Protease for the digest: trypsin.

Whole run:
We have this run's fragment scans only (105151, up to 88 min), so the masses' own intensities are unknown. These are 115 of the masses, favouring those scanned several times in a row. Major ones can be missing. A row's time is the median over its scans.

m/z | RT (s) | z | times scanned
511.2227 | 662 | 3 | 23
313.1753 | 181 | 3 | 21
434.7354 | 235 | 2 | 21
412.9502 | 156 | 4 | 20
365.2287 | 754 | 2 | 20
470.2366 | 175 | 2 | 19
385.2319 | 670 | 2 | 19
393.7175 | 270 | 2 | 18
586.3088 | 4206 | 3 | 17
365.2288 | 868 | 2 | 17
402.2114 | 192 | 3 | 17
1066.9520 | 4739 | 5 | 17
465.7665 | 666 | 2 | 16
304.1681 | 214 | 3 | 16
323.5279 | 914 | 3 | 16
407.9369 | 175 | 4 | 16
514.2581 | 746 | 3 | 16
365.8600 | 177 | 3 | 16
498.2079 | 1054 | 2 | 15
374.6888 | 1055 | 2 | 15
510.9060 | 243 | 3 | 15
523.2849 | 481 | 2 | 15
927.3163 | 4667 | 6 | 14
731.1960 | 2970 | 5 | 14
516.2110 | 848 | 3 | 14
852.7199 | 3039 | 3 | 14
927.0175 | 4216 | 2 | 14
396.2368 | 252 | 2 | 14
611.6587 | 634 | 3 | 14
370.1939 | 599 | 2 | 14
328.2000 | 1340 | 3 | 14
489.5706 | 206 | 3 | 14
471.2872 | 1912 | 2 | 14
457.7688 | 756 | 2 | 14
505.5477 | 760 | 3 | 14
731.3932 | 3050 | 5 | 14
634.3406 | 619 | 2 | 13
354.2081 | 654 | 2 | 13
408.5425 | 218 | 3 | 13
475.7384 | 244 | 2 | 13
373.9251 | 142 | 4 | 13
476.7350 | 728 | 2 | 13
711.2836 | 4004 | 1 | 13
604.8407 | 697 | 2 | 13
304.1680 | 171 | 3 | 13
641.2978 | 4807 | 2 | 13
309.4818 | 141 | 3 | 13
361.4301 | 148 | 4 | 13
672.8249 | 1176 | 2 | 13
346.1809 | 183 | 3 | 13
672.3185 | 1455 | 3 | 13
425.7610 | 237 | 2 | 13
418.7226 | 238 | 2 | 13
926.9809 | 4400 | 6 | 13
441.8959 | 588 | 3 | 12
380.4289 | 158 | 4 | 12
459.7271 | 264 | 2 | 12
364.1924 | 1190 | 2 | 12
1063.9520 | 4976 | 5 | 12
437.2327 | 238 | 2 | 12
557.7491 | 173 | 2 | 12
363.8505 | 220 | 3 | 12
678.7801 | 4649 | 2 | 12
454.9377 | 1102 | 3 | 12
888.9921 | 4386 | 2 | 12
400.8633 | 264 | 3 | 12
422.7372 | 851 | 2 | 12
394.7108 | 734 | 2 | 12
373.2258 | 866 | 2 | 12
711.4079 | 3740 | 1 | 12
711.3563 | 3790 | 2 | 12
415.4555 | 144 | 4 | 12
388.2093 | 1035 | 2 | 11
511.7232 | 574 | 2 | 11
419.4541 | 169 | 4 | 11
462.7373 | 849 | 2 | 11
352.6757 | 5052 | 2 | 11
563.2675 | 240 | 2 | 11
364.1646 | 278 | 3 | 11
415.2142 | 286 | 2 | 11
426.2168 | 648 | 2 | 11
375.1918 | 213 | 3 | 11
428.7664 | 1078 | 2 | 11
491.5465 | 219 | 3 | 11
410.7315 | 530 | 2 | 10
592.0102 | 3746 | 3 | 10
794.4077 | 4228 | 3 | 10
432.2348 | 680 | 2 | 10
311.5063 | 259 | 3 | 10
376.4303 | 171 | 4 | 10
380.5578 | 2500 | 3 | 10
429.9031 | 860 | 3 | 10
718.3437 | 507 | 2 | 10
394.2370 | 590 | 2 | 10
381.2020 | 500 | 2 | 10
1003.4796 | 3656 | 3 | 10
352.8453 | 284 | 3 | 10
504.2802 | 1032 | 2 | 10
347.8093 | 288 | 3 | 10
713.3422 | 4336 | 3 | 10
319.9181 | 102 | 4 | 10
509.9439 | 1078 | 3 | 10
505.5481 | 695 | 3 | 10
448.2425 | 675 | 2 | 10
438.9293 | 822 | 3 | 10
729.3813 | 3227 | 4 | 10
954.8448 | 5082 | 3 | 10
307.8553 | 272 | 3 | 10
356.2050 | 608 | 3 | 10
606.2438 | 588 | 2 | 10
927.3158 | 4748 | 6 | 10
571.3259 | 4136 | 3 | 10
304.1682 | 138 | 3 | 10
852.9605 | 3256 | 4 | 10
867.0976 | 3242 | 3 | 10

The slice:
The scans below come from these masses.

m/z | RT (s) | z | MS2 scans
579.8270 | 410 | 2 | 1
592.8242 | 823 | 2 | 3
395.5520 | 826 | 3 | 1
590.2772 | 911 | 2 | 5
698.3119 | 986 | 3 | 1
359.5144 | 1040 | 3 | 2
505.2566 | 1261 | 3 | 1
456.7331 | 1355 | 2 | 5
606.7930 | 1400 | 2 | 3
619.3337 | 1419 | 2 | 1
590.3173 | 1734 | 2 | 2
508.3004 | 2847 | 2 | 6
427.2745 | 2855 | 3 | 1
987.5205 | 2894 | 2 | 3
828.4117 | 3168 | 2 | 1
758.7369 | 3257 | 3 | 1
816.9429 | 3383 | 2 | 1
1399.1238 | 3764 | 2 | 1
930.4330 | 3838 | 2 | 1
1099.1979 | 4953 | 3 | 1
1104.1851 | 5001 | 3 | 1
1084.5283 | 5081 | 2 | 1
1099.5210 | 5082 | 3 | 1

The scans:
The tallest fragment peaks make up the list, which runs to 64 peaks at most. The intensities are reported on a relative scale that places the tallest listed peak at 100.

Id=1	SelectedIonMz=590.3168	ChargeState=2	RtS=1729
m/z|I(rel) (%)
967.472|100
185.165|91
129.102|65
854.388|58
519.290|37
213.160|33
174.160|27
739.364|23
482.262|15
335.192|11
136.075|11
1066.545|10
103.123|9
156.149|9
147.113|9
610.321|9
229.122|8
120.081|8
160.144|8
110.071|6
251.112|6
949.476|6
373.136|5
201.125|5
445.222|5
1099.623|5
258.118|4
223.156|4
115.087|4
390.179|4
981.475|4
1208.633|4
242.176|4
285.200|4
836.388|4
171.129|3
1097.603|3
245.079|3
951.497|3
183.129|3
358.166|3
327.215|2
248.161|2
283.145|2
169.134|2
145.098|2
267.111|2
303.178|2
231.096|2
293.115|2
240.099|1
Peaks accounted for: 147.113 (y1 +K), 248.161 (y2 +T), 335.192 (y3 +S), 482.262 (y4 +F), 610.321 (y5 +Q), 739.364 (y6 +E), 854.388 (y7 +D), 967.472 (y8 +I), 1066.545 (y9 +V), 213.160 (b2 +LV), 129.102 (y1-H2O), 836.388 (y7-H2O), 185.165 (a2), 245.079 (internal DE), 373.136 (internal DEQ), 120.081 (imm(F))
Rank 1: LVIDEQFSTK (prob. 0.99)

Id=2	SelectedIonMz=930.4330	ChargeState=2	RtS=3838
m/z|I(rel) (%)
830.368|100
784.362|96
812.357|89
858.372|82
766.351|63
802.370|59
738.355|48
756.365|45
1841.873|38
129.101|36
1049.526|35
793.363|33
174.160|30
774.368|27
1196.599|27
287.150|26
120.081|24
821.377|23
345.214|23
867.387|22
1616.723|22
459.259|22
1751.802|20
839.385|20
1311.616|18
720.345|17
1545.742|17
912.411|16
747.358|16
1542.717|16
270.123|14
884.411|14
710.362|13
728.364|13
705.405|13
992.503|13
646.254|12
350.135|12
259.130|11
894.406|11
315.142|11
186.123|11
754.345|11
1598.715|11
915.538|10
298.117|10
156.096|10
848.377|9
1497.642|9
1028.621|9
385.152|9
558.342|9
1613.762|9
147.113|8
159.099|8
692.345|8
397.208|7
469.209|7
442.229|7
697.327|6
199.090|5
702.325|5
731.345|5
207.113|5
Peaks accounted for: 147.113 (y1 +K), 345.214 (y3 +PT), 459.259 (y4 +N), 705.405 (y6 +FV), 992.503 (y9 +ATD), 1049.526 (y10 +G), 1196.599 (y11 +F), 1311.616 (y12 +D), 1545.742 (y14 +SF), 315.142 (b2 +QW), 129.101 (y1-H2O), 442.229 (y4-NH3), 298.117 (b2-NH3), 385.152 (b3-NH3), 646.254 (b5-H2O), 1497.642 (b13-H2O), 287.150 (a2), 120.081 (imm(F))
Rank 1: QWSFDFGATDFVNPTK (prob. 0.99)

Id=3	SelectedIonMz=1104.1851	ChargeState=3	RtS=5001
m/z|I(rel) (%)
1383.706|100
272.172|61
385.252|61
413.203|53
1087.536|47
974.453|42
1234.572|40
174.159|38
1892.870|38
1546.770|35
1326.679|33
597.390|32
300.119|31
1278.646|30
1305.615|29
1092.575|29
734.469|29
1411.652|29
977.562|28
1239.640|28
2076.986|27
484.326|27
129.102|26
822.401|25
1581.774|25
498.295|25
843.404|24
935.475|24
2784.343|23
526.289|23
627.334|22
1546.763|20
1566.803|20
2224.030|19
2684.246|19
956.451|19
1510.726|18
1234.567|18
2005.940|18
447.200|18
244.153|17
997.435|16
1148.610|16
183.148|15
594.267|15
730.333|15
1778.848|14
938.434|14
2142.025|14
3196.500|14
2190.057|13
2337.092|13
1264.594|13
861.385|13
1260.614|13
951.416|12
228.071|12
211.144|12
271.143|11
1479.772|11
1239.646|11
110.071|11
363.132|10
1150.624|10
Peaks accounted for: 272.172 (y2 +PR), 385.252 (y3 +L), 484.326 (y4 +V), 734.469 (y6 +HL), 977.562 (y8 +NE), 1092.575 (y9 +D), 1239.646 (y10 +F), 1326.679 (y11 +S), 1383.706 (y12 +G), 1546.763 (y13 +Y), 1778.848 (y15 +CE), 1892.870 (y16 +N), 2005.940 (y17 +I), 2076.986 (y18 +A), 2224.030 (y19 +M[+15.9949]), 2337.092 (y20 +L), 2684.246 (y23 +TDM), 211.144 (b2 +LP), 413.203 (b4 +SD), 526.289 (b5 +I), 627.334 (b6 +T), 843.404 (b8 +TD), 974.453 (b9 +M), 1087.536 (b10 +L), 1234.572 (b11 +M[+15.9949]), 1305.615 (b12 +A), 938.434 (y16-NH3++), 956.451 (b9-H2O), 183.148 (a2), 498.295 (a5), 300.119 (internal PSD), 110.071 (imm(H))
Rank 1: LPSDITTDMLM[+15.9949]AINCEYGSFDNEHLVLPR (prob. 0.98)

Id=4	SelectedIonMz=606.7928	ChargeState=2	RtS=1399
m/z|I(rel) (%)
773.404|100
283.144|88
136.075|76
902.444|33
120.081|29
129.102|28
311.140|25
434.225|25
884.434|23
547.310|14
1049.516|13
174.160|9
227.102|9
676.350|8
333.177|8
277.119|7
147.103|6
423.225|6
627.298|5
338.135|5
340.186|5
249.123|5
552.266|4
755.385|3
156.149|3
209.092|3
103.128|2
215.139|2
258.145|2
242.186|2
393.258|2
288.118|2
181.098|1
Peaks accounted for: 333.177 (y3 +GEK), 434.225 (y4 +T), 547.310 (y5 +I), 676.350 (y6 +E), 773.404 (y7 +P), 902.444 (y8 +E), 1049.516 (y9 +F), 311.140 (b2 +YF), 129.102 (y1-H2O), 258.145 (y2-H2O), 755.385 (y7-H2O), 884.434 (y8-H2O), 283.144 (a2), 209.092 (internal EP-H2O), 215.139 (internal IT), 227.102 (internal EP), 249.123 (internal FE-CO), 277.119 (internal FE), 288.118 (internal TGE), 340.186 (internal PEI), 627.298 (internal PEITGE), 120.081 (imm(F)), 136.075 (imm(Y))
Rank 1: YFEPEITGEK (prob. 0.99)

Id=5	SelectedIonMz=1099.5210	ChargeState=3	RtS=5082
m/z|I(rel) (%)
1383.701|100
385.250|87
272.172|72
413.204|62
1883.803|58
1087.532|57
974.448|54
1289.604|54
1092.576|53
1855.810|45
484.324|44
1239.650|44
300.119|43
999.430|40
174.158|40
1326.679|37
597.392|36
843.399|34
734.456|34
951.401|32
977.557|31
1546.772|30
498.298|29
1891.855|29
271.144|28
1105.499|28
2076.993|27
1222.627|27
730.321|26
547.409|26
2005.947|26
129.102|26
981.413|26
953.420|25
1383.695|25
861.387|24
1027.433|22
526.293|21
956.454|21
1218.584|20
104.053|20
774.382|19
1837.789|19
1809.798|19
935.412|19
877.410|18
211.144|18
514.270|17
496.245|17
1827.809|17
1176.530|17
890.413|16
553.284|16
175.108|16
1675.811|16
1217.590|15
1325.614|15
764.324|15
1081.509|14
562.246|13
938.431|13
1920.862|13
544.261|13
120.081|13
Peaks accounted for: 272.172 (y2 +PR), 385.250 (y3 +L), 484.324 (y4 +V), 734.456 (y6 +HL), 977.557 (y8 +NE), 1092.576 (y9 +D), 1239.650 (y10 +F), 1326.679 (y11 +S), 1383.701 (y12 +G), 1546.772 (y13 +Y), 1675.811 (y14 +E), 2005.947 (y17 +INC), 2076.993 (y18 +A), 211.144 (b2 +LP), 413.204 (b4 +SD), 526.293 (b5 +I), 843.399 (b8 +TTD), 974.448 (b9 +M), 1087.532 (b10 +L), 1218.584 (b11 +M), 1289.604 (b12 +A), 1222.627 (y10-NH3), 938.431 (y16-NH3++), 1325.614 (y23-H2O++), 300.119 (internal PSD), 104.053 (imm(M)), 120.081 (imm(F))
Rank 1: LPSDITTDMLMAINCEYGSFDNEHLVLPR at M+2 (prob. 0.98)

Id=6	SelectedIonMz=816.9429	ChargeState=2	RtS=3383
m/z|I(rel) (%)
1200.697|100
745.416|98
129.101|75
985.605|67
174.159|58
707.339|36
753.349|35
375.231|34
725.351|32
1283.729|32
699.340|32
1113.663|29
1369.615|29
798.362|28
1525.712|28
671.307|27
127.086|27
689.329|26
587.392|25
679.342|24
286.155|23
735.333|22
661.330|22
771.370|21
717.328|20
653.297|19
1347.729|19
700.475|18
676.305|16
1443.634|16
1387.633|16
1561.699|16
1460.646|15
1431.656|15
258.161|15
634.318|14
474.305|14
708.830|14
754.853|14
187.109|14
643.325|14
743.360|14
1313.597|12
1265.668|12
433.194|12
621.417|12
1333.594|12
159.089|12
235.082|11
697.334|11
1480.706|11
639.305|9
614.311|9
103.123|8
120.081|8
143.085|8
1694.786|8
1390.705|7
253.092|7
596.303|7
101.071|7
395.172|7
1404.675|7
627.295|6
Peaks accounted for: 375.231 (y3 +SLR), 474.305 (y4 +V), 587.392 (y5 +L), 700.475 (y6 +I), 985.605 (y9 +GDI), 1113.663 (y10 +Q), 1200.697 (y11 +S), 1347.729 (y12 +M[+15.9949]), 286.155 (b2 +VW), 433.194 (b3 +M[+15.9949]), 1283.729 (y12-CH4SO), 258.161 (a2), 101.071 (imm(Q)), 159.089 (imm(W))
Rank 1: VWM[+15.9949]SQGDIILVSLR (prob. 0.99)

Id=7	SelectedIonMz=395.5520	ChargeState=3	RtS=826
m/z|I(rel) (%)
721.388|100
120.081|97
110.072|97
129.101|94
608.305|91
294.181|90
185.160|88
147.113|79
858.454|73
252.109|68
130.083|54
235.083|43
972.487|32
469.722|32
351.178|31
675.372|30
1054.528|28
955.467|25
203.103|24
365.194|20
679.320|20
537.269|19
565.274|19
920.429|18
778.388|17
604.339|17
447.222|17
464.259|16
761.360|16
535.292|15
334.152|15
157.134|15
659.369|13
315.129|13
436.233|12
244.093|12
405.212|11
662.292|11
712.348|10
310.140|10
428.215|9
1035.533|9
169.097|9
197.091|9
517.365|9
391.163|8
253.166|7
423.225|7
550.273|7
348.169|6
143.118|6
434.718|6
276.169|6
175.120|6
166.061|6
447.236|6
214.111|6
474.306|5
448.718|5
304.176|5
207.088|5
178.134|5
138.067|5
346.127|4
Peaks accounted for: 147.113 (y1 +K), 294.181 (y2 +F), 423.225 (y3 +E), 537.269 (y4 +N), 608.305 (y5 +A), 721.388 (y6 +L), 858.454 (y7 +H), 972.487 (y8 +N), 464.259 (b4), 129.101 (y1-H2O), 276.169 (y2-H2O), 405.212 (y3-H2O), 955.467 (y8-NH3), 1054.528 (y9-NH3), 447.236 (b4-NH3), 244.093 (internal NE), 252.109 (internal NH), 315.129 (internal ANE), 351.178 (internal VNH), 365.194 (internal NHL), 391.163 (internal NEF), 428.215 (internal LANE), 436.233 (internal NHLA), 110.072 (imm(H)), 120.081 (imm(F))
Rank 1: LVNHLANEFK (prob. 0.99)

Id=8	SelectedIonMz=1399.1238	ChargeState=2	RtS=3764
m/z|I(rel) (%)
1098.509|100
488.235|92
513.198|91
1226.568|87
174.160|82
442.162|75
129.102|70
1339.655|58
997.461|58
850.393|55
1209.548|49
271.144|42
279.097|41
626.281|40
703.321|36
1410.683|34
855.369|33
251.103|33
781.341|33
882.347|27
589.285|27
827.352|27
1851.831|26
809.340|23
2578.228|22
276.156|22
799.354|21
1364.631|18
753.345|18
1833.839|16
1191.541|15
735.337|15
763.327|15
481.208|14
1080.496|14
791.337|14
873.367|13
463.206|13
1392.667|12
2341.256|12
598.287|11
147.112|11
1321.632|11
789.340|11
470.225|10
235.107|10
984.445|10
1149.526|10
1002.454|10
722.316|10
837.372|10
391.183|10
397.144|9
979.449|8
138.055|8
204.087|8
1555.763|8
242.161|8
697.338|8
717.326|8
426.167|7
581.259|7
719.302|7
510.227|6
Peaks accounted for: 147.112 (y1 +K), 827.352 (y8), 1364.631 (y12), 1002.454 (b8), 129.102 (y1-H2O), 984.445 (b8-H2O), 789.340 (b12-NH3++)
Rank 1: KENSLDWEDWQYFARNCGAFGMK at M+2 (prob. 0.60)

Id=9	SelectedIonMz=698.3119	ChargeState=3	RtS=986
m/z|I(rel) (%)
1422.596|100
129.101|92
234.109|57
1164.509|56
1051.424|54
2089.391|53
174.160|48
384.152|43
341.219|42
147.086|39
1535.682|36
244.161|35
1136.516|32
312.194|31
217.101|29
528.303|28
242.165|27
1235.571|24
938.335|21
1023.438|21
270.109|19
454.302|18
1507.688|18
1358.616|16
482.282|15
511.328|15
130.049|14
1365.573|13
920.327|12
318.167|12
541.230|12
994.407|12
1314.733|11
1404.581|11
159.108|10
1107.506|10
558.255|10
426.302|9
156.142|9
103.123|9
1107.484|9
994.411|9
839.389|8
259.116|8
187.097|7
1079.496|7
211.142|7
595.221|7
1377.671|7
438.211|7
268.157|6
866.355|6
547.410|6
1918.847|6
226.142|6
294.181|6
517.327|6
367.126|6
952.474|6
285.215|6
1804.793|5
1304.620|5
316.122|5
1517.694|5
Peaks accounted for: 558.255 (y6), 866.355 (b7), 994.407 (b8 +Q), 1107.484 (b9 +L), 1365.573 (b11 +EE), 1422.596 (b12 +G), 1535.682 (b13 +L), 1804.793 (b16 +PGD), 1918.847 (b17 +N), 541.230 (y6-NH3), 839.389 (y9-H2O), 1404.581 (b12-H2O), 1517.694 (b13-H2O), 1079.496 (a9), 1507.688 (a13)
Rank 1: SVEM[+15.9949]HHEQLEEGLPGDNVG (prob. 0.80)

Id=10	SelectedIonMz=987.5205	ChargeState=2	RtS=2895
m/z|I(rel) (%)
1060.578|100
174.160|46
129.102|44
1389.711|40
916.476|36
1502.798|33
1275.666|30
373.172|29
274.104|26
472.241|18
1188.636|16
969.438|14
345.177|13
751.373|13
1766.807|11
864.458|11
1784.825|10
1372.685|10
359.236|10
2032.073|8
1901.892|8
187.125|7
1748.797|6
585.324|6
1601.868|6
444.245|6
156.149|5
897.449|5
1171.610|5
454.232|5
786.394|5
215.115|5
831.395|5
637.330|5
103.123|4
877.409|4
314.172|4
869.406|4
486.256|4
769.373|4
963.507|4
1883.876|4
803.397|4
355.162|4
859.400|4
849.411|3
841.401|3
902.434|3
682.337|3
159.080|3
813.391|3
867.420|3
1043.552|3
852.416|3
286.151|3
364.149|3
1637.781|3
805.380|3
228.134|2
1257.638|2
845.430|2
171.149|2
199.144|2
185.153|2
Peaks accounted for: 359.236 (y3 +ALR), 637.330 (y5 +YD), 751.373 (y6 +N), 864.458 (y7 +L), 1060.578 (y9 +PV), 1188.636 (y10 +Q), 1275.666 (y11 +S), 1389.711 (y12 +N), 1502.798 (y13 +L), 1601.868 (y14 +V), 274.104 (b3 +SAD), 373.172 (b4 +V), 472.241 (b5 +V), 585.324 (b6 +L), 786.394 (b8 +NS), 1043.552 (y9-NH3), 1171.610 (y10-NH3), 1372.685 (y12-NH3), 355.162 (b4-H2O), 454.232 (b5-H2O), 682.337 (b7-NH3), 769.373 (b8-NH3), 345.177 (a4), 444.245 (a5), 171.149 (internal VV-CO), 199.144 (internal VV), 228.134 (internal LN), 314.172 (internal DVV)
Rank 1: SADVVLNSQPVLNYDALR (prob. 0.99)

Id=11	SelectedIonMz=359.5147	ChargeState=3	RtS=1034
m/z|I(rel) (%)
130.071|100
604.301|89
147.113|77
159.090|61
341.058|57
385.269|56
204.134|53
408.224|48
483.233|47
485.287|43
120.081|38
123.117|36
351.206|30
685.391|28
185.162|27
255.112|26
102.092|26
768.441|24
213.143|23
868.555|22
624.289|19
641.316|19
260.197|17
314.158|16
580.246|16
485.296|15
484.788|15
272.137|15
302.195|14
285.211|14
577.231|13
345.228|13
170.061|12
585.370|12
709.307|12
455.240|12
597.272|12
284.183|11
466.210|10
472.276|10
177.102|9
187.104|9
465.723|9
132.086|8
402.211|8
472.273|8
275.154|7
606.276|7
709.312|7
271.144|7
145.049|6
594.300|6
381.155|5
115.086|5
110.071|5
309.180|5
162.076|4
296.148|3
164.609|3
Peaks accounted for: 147.113 (y1 +K), 204.134 (y2 +G), 351.206 (y3 +F), 408.224 (y4 +G), 594.300 (y5 +W), 272.137 (b2 +DR), 483.233 (b4 +PN), 465.723 (b8++), 187.104 (y2-NH3), 255.112 (b2-NH3), 466.210 (b4-NH3), 709.307 (b6-NH3), 455.240 (a4), 120.081 (imm(F)), 159.090 (imm(W))
Rank 1: DRPNWGFGK (prob. 0.99)

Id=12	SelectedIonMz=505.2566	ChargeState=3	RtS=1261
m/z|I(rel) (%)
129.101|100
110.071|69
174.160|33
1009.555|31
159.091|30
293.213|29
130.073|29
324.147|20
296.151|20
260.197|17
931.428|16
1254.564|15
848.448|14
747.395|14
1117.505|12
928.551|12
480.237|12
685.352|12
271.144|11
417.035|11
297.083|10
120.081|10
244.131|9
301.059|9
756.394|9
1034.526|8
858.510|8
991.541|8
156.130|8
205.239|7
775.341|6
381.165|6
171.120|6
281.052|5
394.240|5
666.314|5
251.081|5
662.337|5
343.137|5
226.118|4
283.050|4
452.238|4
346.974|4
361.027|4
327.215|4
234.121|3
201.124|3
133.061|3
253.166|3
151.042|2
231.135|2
Peaks accounted for: 260.197 (y2 +LK), 747.395 (y6), 848.448 (y7 +T), 1034.526 (y8 +W), 324.147 (b2 +HW), 381.165 (b3 +G), 480.237 (b4 +V), 666.314 (b5 +W), 1254.564 (b10), 129.101 (y1-H2O), 296.151 (a2), 452.238 (a4), 110.071 (imm(H)), 159.091 (imm(W))
Rank 1: HWGVWTSERDLK (prob. 0.99)

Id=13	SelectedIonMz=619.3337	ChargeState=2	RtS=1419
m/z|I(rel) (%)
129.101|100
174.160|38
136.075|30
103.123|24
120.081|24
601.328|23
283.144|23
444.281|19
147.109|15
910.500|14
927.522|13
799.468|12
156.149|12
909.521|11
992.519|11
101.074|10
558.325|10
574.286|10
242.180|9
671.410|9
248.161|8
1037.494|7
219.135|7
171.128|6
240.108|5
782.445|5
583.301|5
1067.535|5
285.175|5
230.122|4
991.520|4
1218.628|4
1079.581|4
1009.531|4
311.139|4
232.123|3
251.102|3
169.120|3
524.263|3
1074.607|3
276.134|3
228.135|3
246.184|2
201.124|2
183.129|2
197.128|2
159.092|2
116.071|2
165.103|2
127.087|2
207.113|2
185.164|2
Peaks accounted for: 248.161 (y2 +TK), 444.281 (y4 +PV), 558.325 (y5 +N), 671.410 (y6 +L), 799.468 (y7 +Q), 927.522 (y8 +Q), 311.139 (b2 +YF), 129.101 (y1-H2O), 782.445 (y7-NH3), 909.521 (y8-H2O), 910.500 (y8-NH3), 283.144 (a2), 120.081 (imm(F)), 136.075 (imm(Y))
Rank 1: YFQQLNPVTK (prob. 0.99)

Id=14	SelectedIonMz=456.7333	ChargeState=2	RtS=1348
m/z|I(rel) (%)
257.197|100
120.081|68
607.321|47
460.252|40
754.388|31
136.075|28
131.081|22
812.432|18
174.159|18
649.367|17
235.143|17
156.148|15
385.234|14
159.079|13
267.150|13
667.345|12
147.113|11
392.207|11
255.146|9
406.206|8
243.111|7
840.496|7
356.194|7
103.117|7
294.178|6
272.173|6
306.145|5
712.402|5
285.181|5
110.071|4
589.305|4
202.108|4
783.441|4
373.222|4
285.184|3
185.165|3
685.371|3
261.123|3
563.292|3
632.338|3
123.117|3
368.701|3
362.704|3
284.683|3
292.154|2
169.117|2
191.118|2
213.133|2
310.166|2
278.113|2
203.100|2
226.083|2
Peaks accounted for: 272.173 (y2 +PR), 373.222 (y3 +T), 460.252 (y4 +S), 607.321 (y5 +F), 754.388 (y6 +F), 159.079 (b2 +SA), 306.145 (b3 +F), 255.146 (y2-NH3), 356.194 (y3-NH3), 589.305 (y5-H2O), 131.081 (a2), 120.081 (imm(F))
Rank 1: SAFFSTPR (prob. 0.99)

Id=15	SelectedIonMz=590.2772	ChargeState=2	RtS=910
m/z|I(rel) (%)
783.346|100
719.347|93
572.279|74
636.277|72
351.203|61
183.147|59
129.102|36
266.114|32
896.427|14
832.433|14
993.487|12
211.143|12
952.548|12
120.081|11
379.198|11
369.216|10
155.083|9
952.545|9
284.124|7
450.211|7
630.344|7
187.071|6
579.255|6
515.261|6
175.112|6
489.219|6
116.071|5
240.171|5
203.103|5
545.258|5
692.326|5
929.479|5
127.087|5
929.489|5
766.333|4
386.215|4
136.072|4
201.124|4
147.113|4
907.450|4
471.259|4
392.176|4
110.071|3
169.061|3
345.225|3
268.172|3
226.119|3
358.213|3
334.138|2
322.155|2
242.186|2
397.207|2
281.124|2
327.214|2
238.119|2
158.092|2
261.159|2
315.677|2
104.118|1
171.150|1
Peaks accounted for: 322.155 (y2 +M[+15.9949]R), 450.211 (y3 +Q), 579.255 (y4 +E), 636.277 (y5 +G), 783.346 (y6 +F), 392.176 (y6++), 896.427 (y7 +I), 993.487 (y8 +P), 187.071 (b2 +EG), 284.124 (b3 +P), 397.207 (b4 +I), 158.092 (y1-NH3), 386.215 (y3-CH4SO), 515.261 (y4-CH4SO), 572.279 (y5-CH4SO), 719.347 (y6-CH4SO), 832.433 (y7-CH4SO), 929.479 (y8-CH4SO), 169.061 (b2-H2O), 266.114 (b3-H2O), 379.198 (b4-H2O), 369.216 (a4), 334.138 (internal FGE), 358.213 (internal PIF), 120.081 (imm(F))
Rank 1: EGPIFGEQM[+15.9949]R (prob. 0.99)

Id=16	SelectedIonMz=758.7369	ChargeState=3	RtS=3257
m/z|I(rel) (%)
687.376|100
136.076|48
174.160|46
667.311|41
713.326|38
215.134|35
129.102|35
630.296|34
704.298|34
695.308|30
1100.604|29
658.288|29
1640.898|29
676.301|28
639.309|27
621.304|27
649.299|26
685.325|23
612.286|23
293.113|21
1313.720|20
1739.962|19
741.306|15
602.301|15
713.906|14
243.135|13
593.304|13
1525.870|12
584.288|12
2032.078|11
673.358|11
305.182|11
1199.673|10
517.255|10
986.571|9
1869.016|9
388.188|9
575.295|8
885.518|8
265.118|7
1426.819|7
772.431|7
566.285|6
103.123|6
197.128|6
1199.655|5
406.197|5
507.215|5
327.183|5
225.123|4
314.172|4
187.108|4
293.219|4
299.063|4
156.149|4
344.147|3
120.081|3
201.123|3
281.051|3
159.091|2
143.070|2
Peaks accounted for: 305.182 (y3 +GTK), 517.255 (y5 +PN[+0.9840]), 673.358 (y6 +R), 772.431 (y7 +V), 885.518 (y8 +L), 986.571 (y9 +T), 1100.604 (y10 +N), 1199.673 (y11 +V), 1313.720 (y12 +N), 1426.819 (y13 +L), 713.906 (y13++), 1525.870 (y14 +V), 1640.898 (y15 +D), 1739.962 (y16 +V), 1869.016 (y17 +E), 2032.078 (y18 +Y), 243.135 (b2 +EL), 406.197 (b3 +Y), 129.102 (y1-H2O), 225.123 (b2-H2O), 388.188 (b3-H2O), 314.172 (internal VDV), 344.147 (internal EVD), 136.076 (imm(Y))
Rank 1: ELYEVDVLNVNTLVRPN[+0.9840]GTK (prob. 0.95)

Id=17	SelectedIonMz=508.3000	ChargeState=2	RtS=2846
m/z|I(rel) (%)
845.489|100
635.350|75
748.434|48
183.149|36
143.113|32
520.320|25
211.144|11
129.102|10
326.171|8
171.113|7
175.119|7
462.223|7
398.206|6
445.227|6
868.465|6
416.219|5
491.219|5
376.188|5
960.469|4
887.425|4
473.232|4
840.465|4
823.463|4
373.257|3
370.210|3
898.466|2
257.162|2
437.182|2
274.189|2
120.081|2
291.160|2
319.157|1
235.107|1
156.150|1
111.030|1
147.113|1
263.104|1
Peaks accounted for: 175.119 (y1 +R), 274.189 (y2 +V), 373.257 (y3 +V), 520.320 (y4 +F), 635.350 (y5 +D), 748.434 (y6 +L), 845.489 (y7 +P), 171.113 (b2 +AV), 257.162 (y2-NH3), 823.463 (b8-H2O), 183.149 (internal PL-CO), 211.144 (internal PL), 235.107 (internal DF-CO), 263.104 (internal DF), 326.171 (internal PLD), 376.188 (internal LDF), 120.081 (imm(F))
Rank 1: AVPLDFVVR (prob. 0.99)

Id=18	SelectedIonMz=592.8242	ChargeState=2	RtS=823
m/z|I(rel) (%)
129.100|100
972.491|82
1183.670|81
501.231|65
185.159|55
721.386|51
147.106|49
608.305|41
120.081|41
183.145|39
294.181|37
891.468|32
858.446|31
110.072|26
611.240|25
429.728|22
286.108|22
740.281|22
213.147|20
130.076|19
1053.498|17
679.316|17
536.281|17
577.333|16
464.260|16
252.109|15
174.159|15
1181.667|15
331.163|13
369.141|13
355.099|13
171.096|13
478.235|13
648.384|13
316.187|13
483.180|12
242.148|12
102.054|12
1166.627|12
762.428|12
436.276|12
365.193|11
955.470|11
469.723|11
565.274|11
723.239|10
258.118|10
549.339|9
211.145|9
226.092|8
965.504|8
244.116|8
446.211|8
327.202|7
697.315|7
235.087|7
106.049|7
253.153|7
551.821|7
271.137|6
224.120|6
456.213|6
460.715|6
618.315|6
Same neutral mass as scan 7, at another charge and at about the same time. Shared peaks include that scan's b4, y2, y5, y6, y7 and y8.
Peaks accounted for: 294.181 (y2 +FK), 608.305 (y5 +ANE), 721.386 (y6 +L), 858.446 (y7 +H), 429.728 (y7++), 972.491 (y8 +N), 536.281 (y9++ +V), 327.202 (b3 +LVN), 464.260 (b4 +H), 648.384 (b6 +LA), 762.428 (b7 +N), 891.468 (b8 +E), 955.470 (y8-NH3), 478.235 (y8-NH3++), 365.193 (internal NHL), 102.054 (imm(E)), 110.072 (imm(H)), 120.081 (imm(F))
Rank 1: LVNHLANEFK (prob. 0.99)

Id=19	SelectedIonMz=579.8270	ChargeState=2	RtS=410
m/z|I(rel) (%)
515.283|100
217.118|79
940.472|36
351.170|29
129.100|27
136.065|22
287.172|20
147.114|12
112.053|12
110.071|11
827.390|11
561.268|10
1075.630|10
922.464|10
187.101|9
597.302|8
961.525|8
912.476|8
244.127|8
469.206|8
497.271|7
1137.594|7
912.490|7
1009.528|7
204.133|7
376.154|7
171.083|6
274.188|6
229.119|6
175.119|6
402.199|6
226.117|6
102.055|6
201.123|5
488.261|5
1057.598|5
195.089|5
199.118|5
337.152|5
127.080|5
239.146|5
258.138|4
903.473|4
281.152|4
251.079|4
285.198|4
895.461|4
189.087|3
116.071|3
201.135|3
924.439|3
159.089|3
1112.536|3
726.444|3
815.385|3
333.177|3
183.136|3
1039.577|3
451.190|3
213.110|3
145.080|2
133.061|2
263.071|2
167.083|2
Peaks accounted for: none
Rank 1: no confident match

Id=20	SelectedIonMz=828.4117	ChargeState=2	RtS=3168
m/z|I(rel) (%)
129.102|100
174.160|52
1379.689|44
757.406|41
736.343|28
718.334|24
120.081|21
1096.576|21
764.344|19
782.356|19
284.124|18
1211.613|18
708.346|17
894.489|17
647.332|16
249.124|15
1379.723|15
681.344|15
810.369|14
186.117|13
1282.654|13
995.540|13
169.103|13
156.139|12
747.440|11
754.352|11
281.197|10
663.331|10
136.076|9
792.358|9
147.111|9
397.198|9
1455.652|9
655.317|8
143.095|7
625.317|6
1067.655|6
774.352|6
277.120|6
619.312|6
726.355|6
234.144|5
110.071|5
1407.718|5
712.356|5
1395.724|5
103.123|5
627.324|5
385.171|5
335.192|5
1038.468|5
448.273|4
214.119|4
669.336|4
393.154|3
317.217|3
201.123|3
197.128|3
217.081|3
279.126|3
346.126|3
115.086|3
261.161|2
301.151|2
Peaks accounted for: 147.111 (y1 +K), 234.144 (y2 +S), 335.192 (y3 +T), 448.273 (y4 +L), 894.489 (y8), 995.540 (y9 +T), 1096.576 (y10 +T), 1211.613 (y11 +D), 1282.654 (y12 +A), 1379.689 (y13 +P), 277.120 (b2 +FE), 129.102 (y1-H2O), 681.344 (y13-H2O++), 249.124 (a2), 284.124 (internal PAD), 385.171 (internal PADT), 120.081 (imm(F))
Rank 1: FEPADTTFVAELTSK (prob. 0.99)

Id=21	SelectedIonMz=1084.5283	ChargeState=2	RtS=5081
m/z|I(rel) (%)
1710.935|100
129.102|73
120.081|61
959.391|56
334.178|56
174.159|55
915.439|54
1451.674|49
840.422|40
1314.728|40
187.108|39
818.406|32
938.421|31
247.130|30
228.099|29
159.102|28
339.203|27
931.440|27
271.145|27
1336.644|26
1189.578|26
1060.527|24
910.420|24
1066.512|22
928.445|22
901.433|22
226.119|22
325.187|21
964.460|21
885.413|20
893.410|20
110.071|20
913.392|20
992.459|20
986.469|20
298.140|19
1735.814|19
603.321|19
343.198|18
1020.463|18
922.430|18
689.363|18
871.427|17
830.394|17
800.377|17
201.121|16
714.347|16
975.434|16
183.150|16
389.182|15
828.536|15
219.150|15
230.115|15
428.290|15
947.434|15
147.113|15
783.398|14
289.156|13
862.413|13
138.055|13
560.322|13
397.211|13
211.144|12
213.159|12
Peaks accounted for: 147.113 (y1 +K), 560.322 (y4 +NLW), 689.363 (y5 +E), 818.406 (y6 +E), 1060.527 (y8 +EI), 1189.578 (y9 +E), 1336.644 (y10 +F), 1451.674 (y11 +D), 1735.814 (y14 +GNL), 187.108 (b2 +SV), 334.178 (b3 +F), 129.102 (y1-H2O), 120.081 (imm(F))
Rank 1: SVFVGNLDFEEIEENLWK (prob. 0.99)
Probably mixed in: VGVSIPEAVEEIDIGGVTLLR/2 at m/z 1083.60, with 343.198 (b4), 828.536 (y8), 1314.728 (y12), 1710.935 (y16)

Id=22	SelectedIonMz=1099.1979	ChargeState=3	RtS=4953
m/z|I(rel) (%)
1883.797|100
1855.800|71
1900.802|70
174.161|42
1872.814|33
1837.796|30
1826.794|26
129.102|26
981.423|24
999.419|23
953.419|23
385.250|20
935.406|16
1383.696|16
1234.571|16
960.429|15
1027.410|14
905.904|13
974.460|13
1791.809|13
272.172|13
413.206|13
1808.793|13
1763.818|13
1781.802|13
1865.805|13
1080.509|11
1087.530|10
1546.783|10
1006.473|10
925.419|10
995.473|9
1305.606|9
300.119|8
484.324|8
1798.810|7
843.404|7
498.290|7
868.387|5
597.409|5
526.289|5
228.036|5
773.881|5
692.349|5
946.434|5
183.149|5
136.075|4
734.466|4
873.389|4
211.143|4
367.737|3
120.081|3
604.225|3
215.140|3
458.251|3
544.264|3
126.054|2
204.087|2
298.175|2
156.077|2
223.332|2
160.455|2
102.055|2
Peaks accounted for: 272.172 (y2 +PR), 385.250 (y3 +L), 484.324 (y4 +V), 597.409 (y5 +L), 734.466 (y6 +H), 367.737 (y6++), 1383.696 (y12), 692.349 (y12++), 1546.783 (y13 +Y), 773.881 (y13++), 211.143 (b2 +LP), 298.175 (b3 +S), 413.206 (b4 +D), 526.289 (b5 +I), 843.404 (b8 +TTD), 974.460 (b9 +M), 1087.530 (b10 +L), 183.149 (a2), 498.290 (a5), 102.055 (imm(E)), 120.081 (imm(F)), 136.075 (imm(Y))
Rank 1: LPSDITTDMLMAINCEYGSFDNEHLVLPR at M+1 (prob. 0.85)

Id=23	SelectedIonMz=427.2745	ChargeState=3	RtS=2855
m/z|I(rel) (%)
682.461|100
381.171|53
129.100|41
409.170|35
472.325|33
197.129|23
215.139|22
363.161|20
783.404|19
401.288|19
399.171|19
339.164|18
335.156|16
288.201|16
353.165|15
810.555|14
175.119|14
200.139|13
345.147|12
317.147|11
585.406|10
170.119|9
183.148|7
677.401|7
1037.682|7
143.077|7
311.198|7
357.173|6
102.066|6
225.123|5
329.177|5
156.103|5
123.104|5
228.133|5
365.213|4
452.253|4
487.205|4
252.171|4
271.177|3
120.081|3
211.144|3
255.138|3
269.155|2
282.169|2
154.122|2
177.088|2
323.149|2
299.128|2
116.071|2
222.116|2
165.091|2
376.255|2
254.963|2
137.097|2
Peaks accounted for: 175.119 (y1 +R), 288.201 (y2 +I), 401.288 (y3 +L), 472.325 (y4 +A), 585.406 (y5 +L), 682.461 (y6 +P), 810.555 (y7 +K), 1037.682 (y9 +NL), 357.173 (b3 +ELN), 271.177 (y2-NH3), 225.123 (b2-H2O), 339.164 (b3-H2O), 452.253 (b4-H2O), 677.401 (b6-H2O), 215.139 (a2), 329.177 (a3), 183.148 (internal PL-CO), 200.139 (internal LN-CO), 211.144 (internal PL), 228.133 (internal LN)
Rank 1: ELNLKPLALIR (prob. 0.99)

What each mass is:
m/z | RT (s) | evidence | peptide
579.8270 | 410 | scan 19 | unknown
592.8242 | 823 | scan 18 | LVNHLANEFK
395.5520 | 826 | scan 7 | LVNHLANEFK
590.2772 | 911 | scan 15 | EGPIFGEQM[+15.9949]R
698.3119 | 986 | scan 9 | SVEM[+15.9949]HHEQLEEGLPGDNVG (uncertain)
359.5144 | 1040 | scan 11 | DRPNWGFGK
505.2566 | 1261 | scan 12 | HWGVWTSERDLK
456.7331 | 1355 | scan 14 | SAFFSTPR
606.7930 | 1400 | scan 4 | YFEPEITGEK
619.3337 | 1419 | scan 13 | YFQQLNPVTK
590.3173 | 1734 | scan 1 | LVIDEQFSTK
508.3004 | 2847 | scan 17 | AVPLDFVVR
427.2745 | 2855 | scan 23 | ELNLKPLALIR
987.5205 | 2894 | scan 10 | SADVVLNSQPVLNYDALR
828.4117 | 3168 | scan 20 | FEPADTTFVAELTSK
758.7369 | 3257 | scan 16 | ELYEVDVLNVNTLVRPN[+0.9840]GTK
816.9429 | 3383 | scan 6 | VWM[+15.9949]SQGDIILVSLR
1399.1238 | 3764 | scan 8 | KENSLDWEDWQYFARNCGAFGMK at M+2 (uncertain)
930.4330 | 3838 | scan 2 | QWSFDFGATDFVNPTK
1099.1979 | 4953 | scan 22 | LPSDITTDMLMAINCEYGSFDNEHLVLPR at M+1
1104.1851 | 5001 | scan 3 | LPSDITTDMLM[+15.9949]AINCEYGSFDNEHLVLPR
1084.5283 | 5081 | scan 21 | SVFVGNLDFEEIEENLWK
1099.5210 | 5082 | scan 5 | LPSDITTDMLMAINCEYGSFDNEHLVLPR at M+2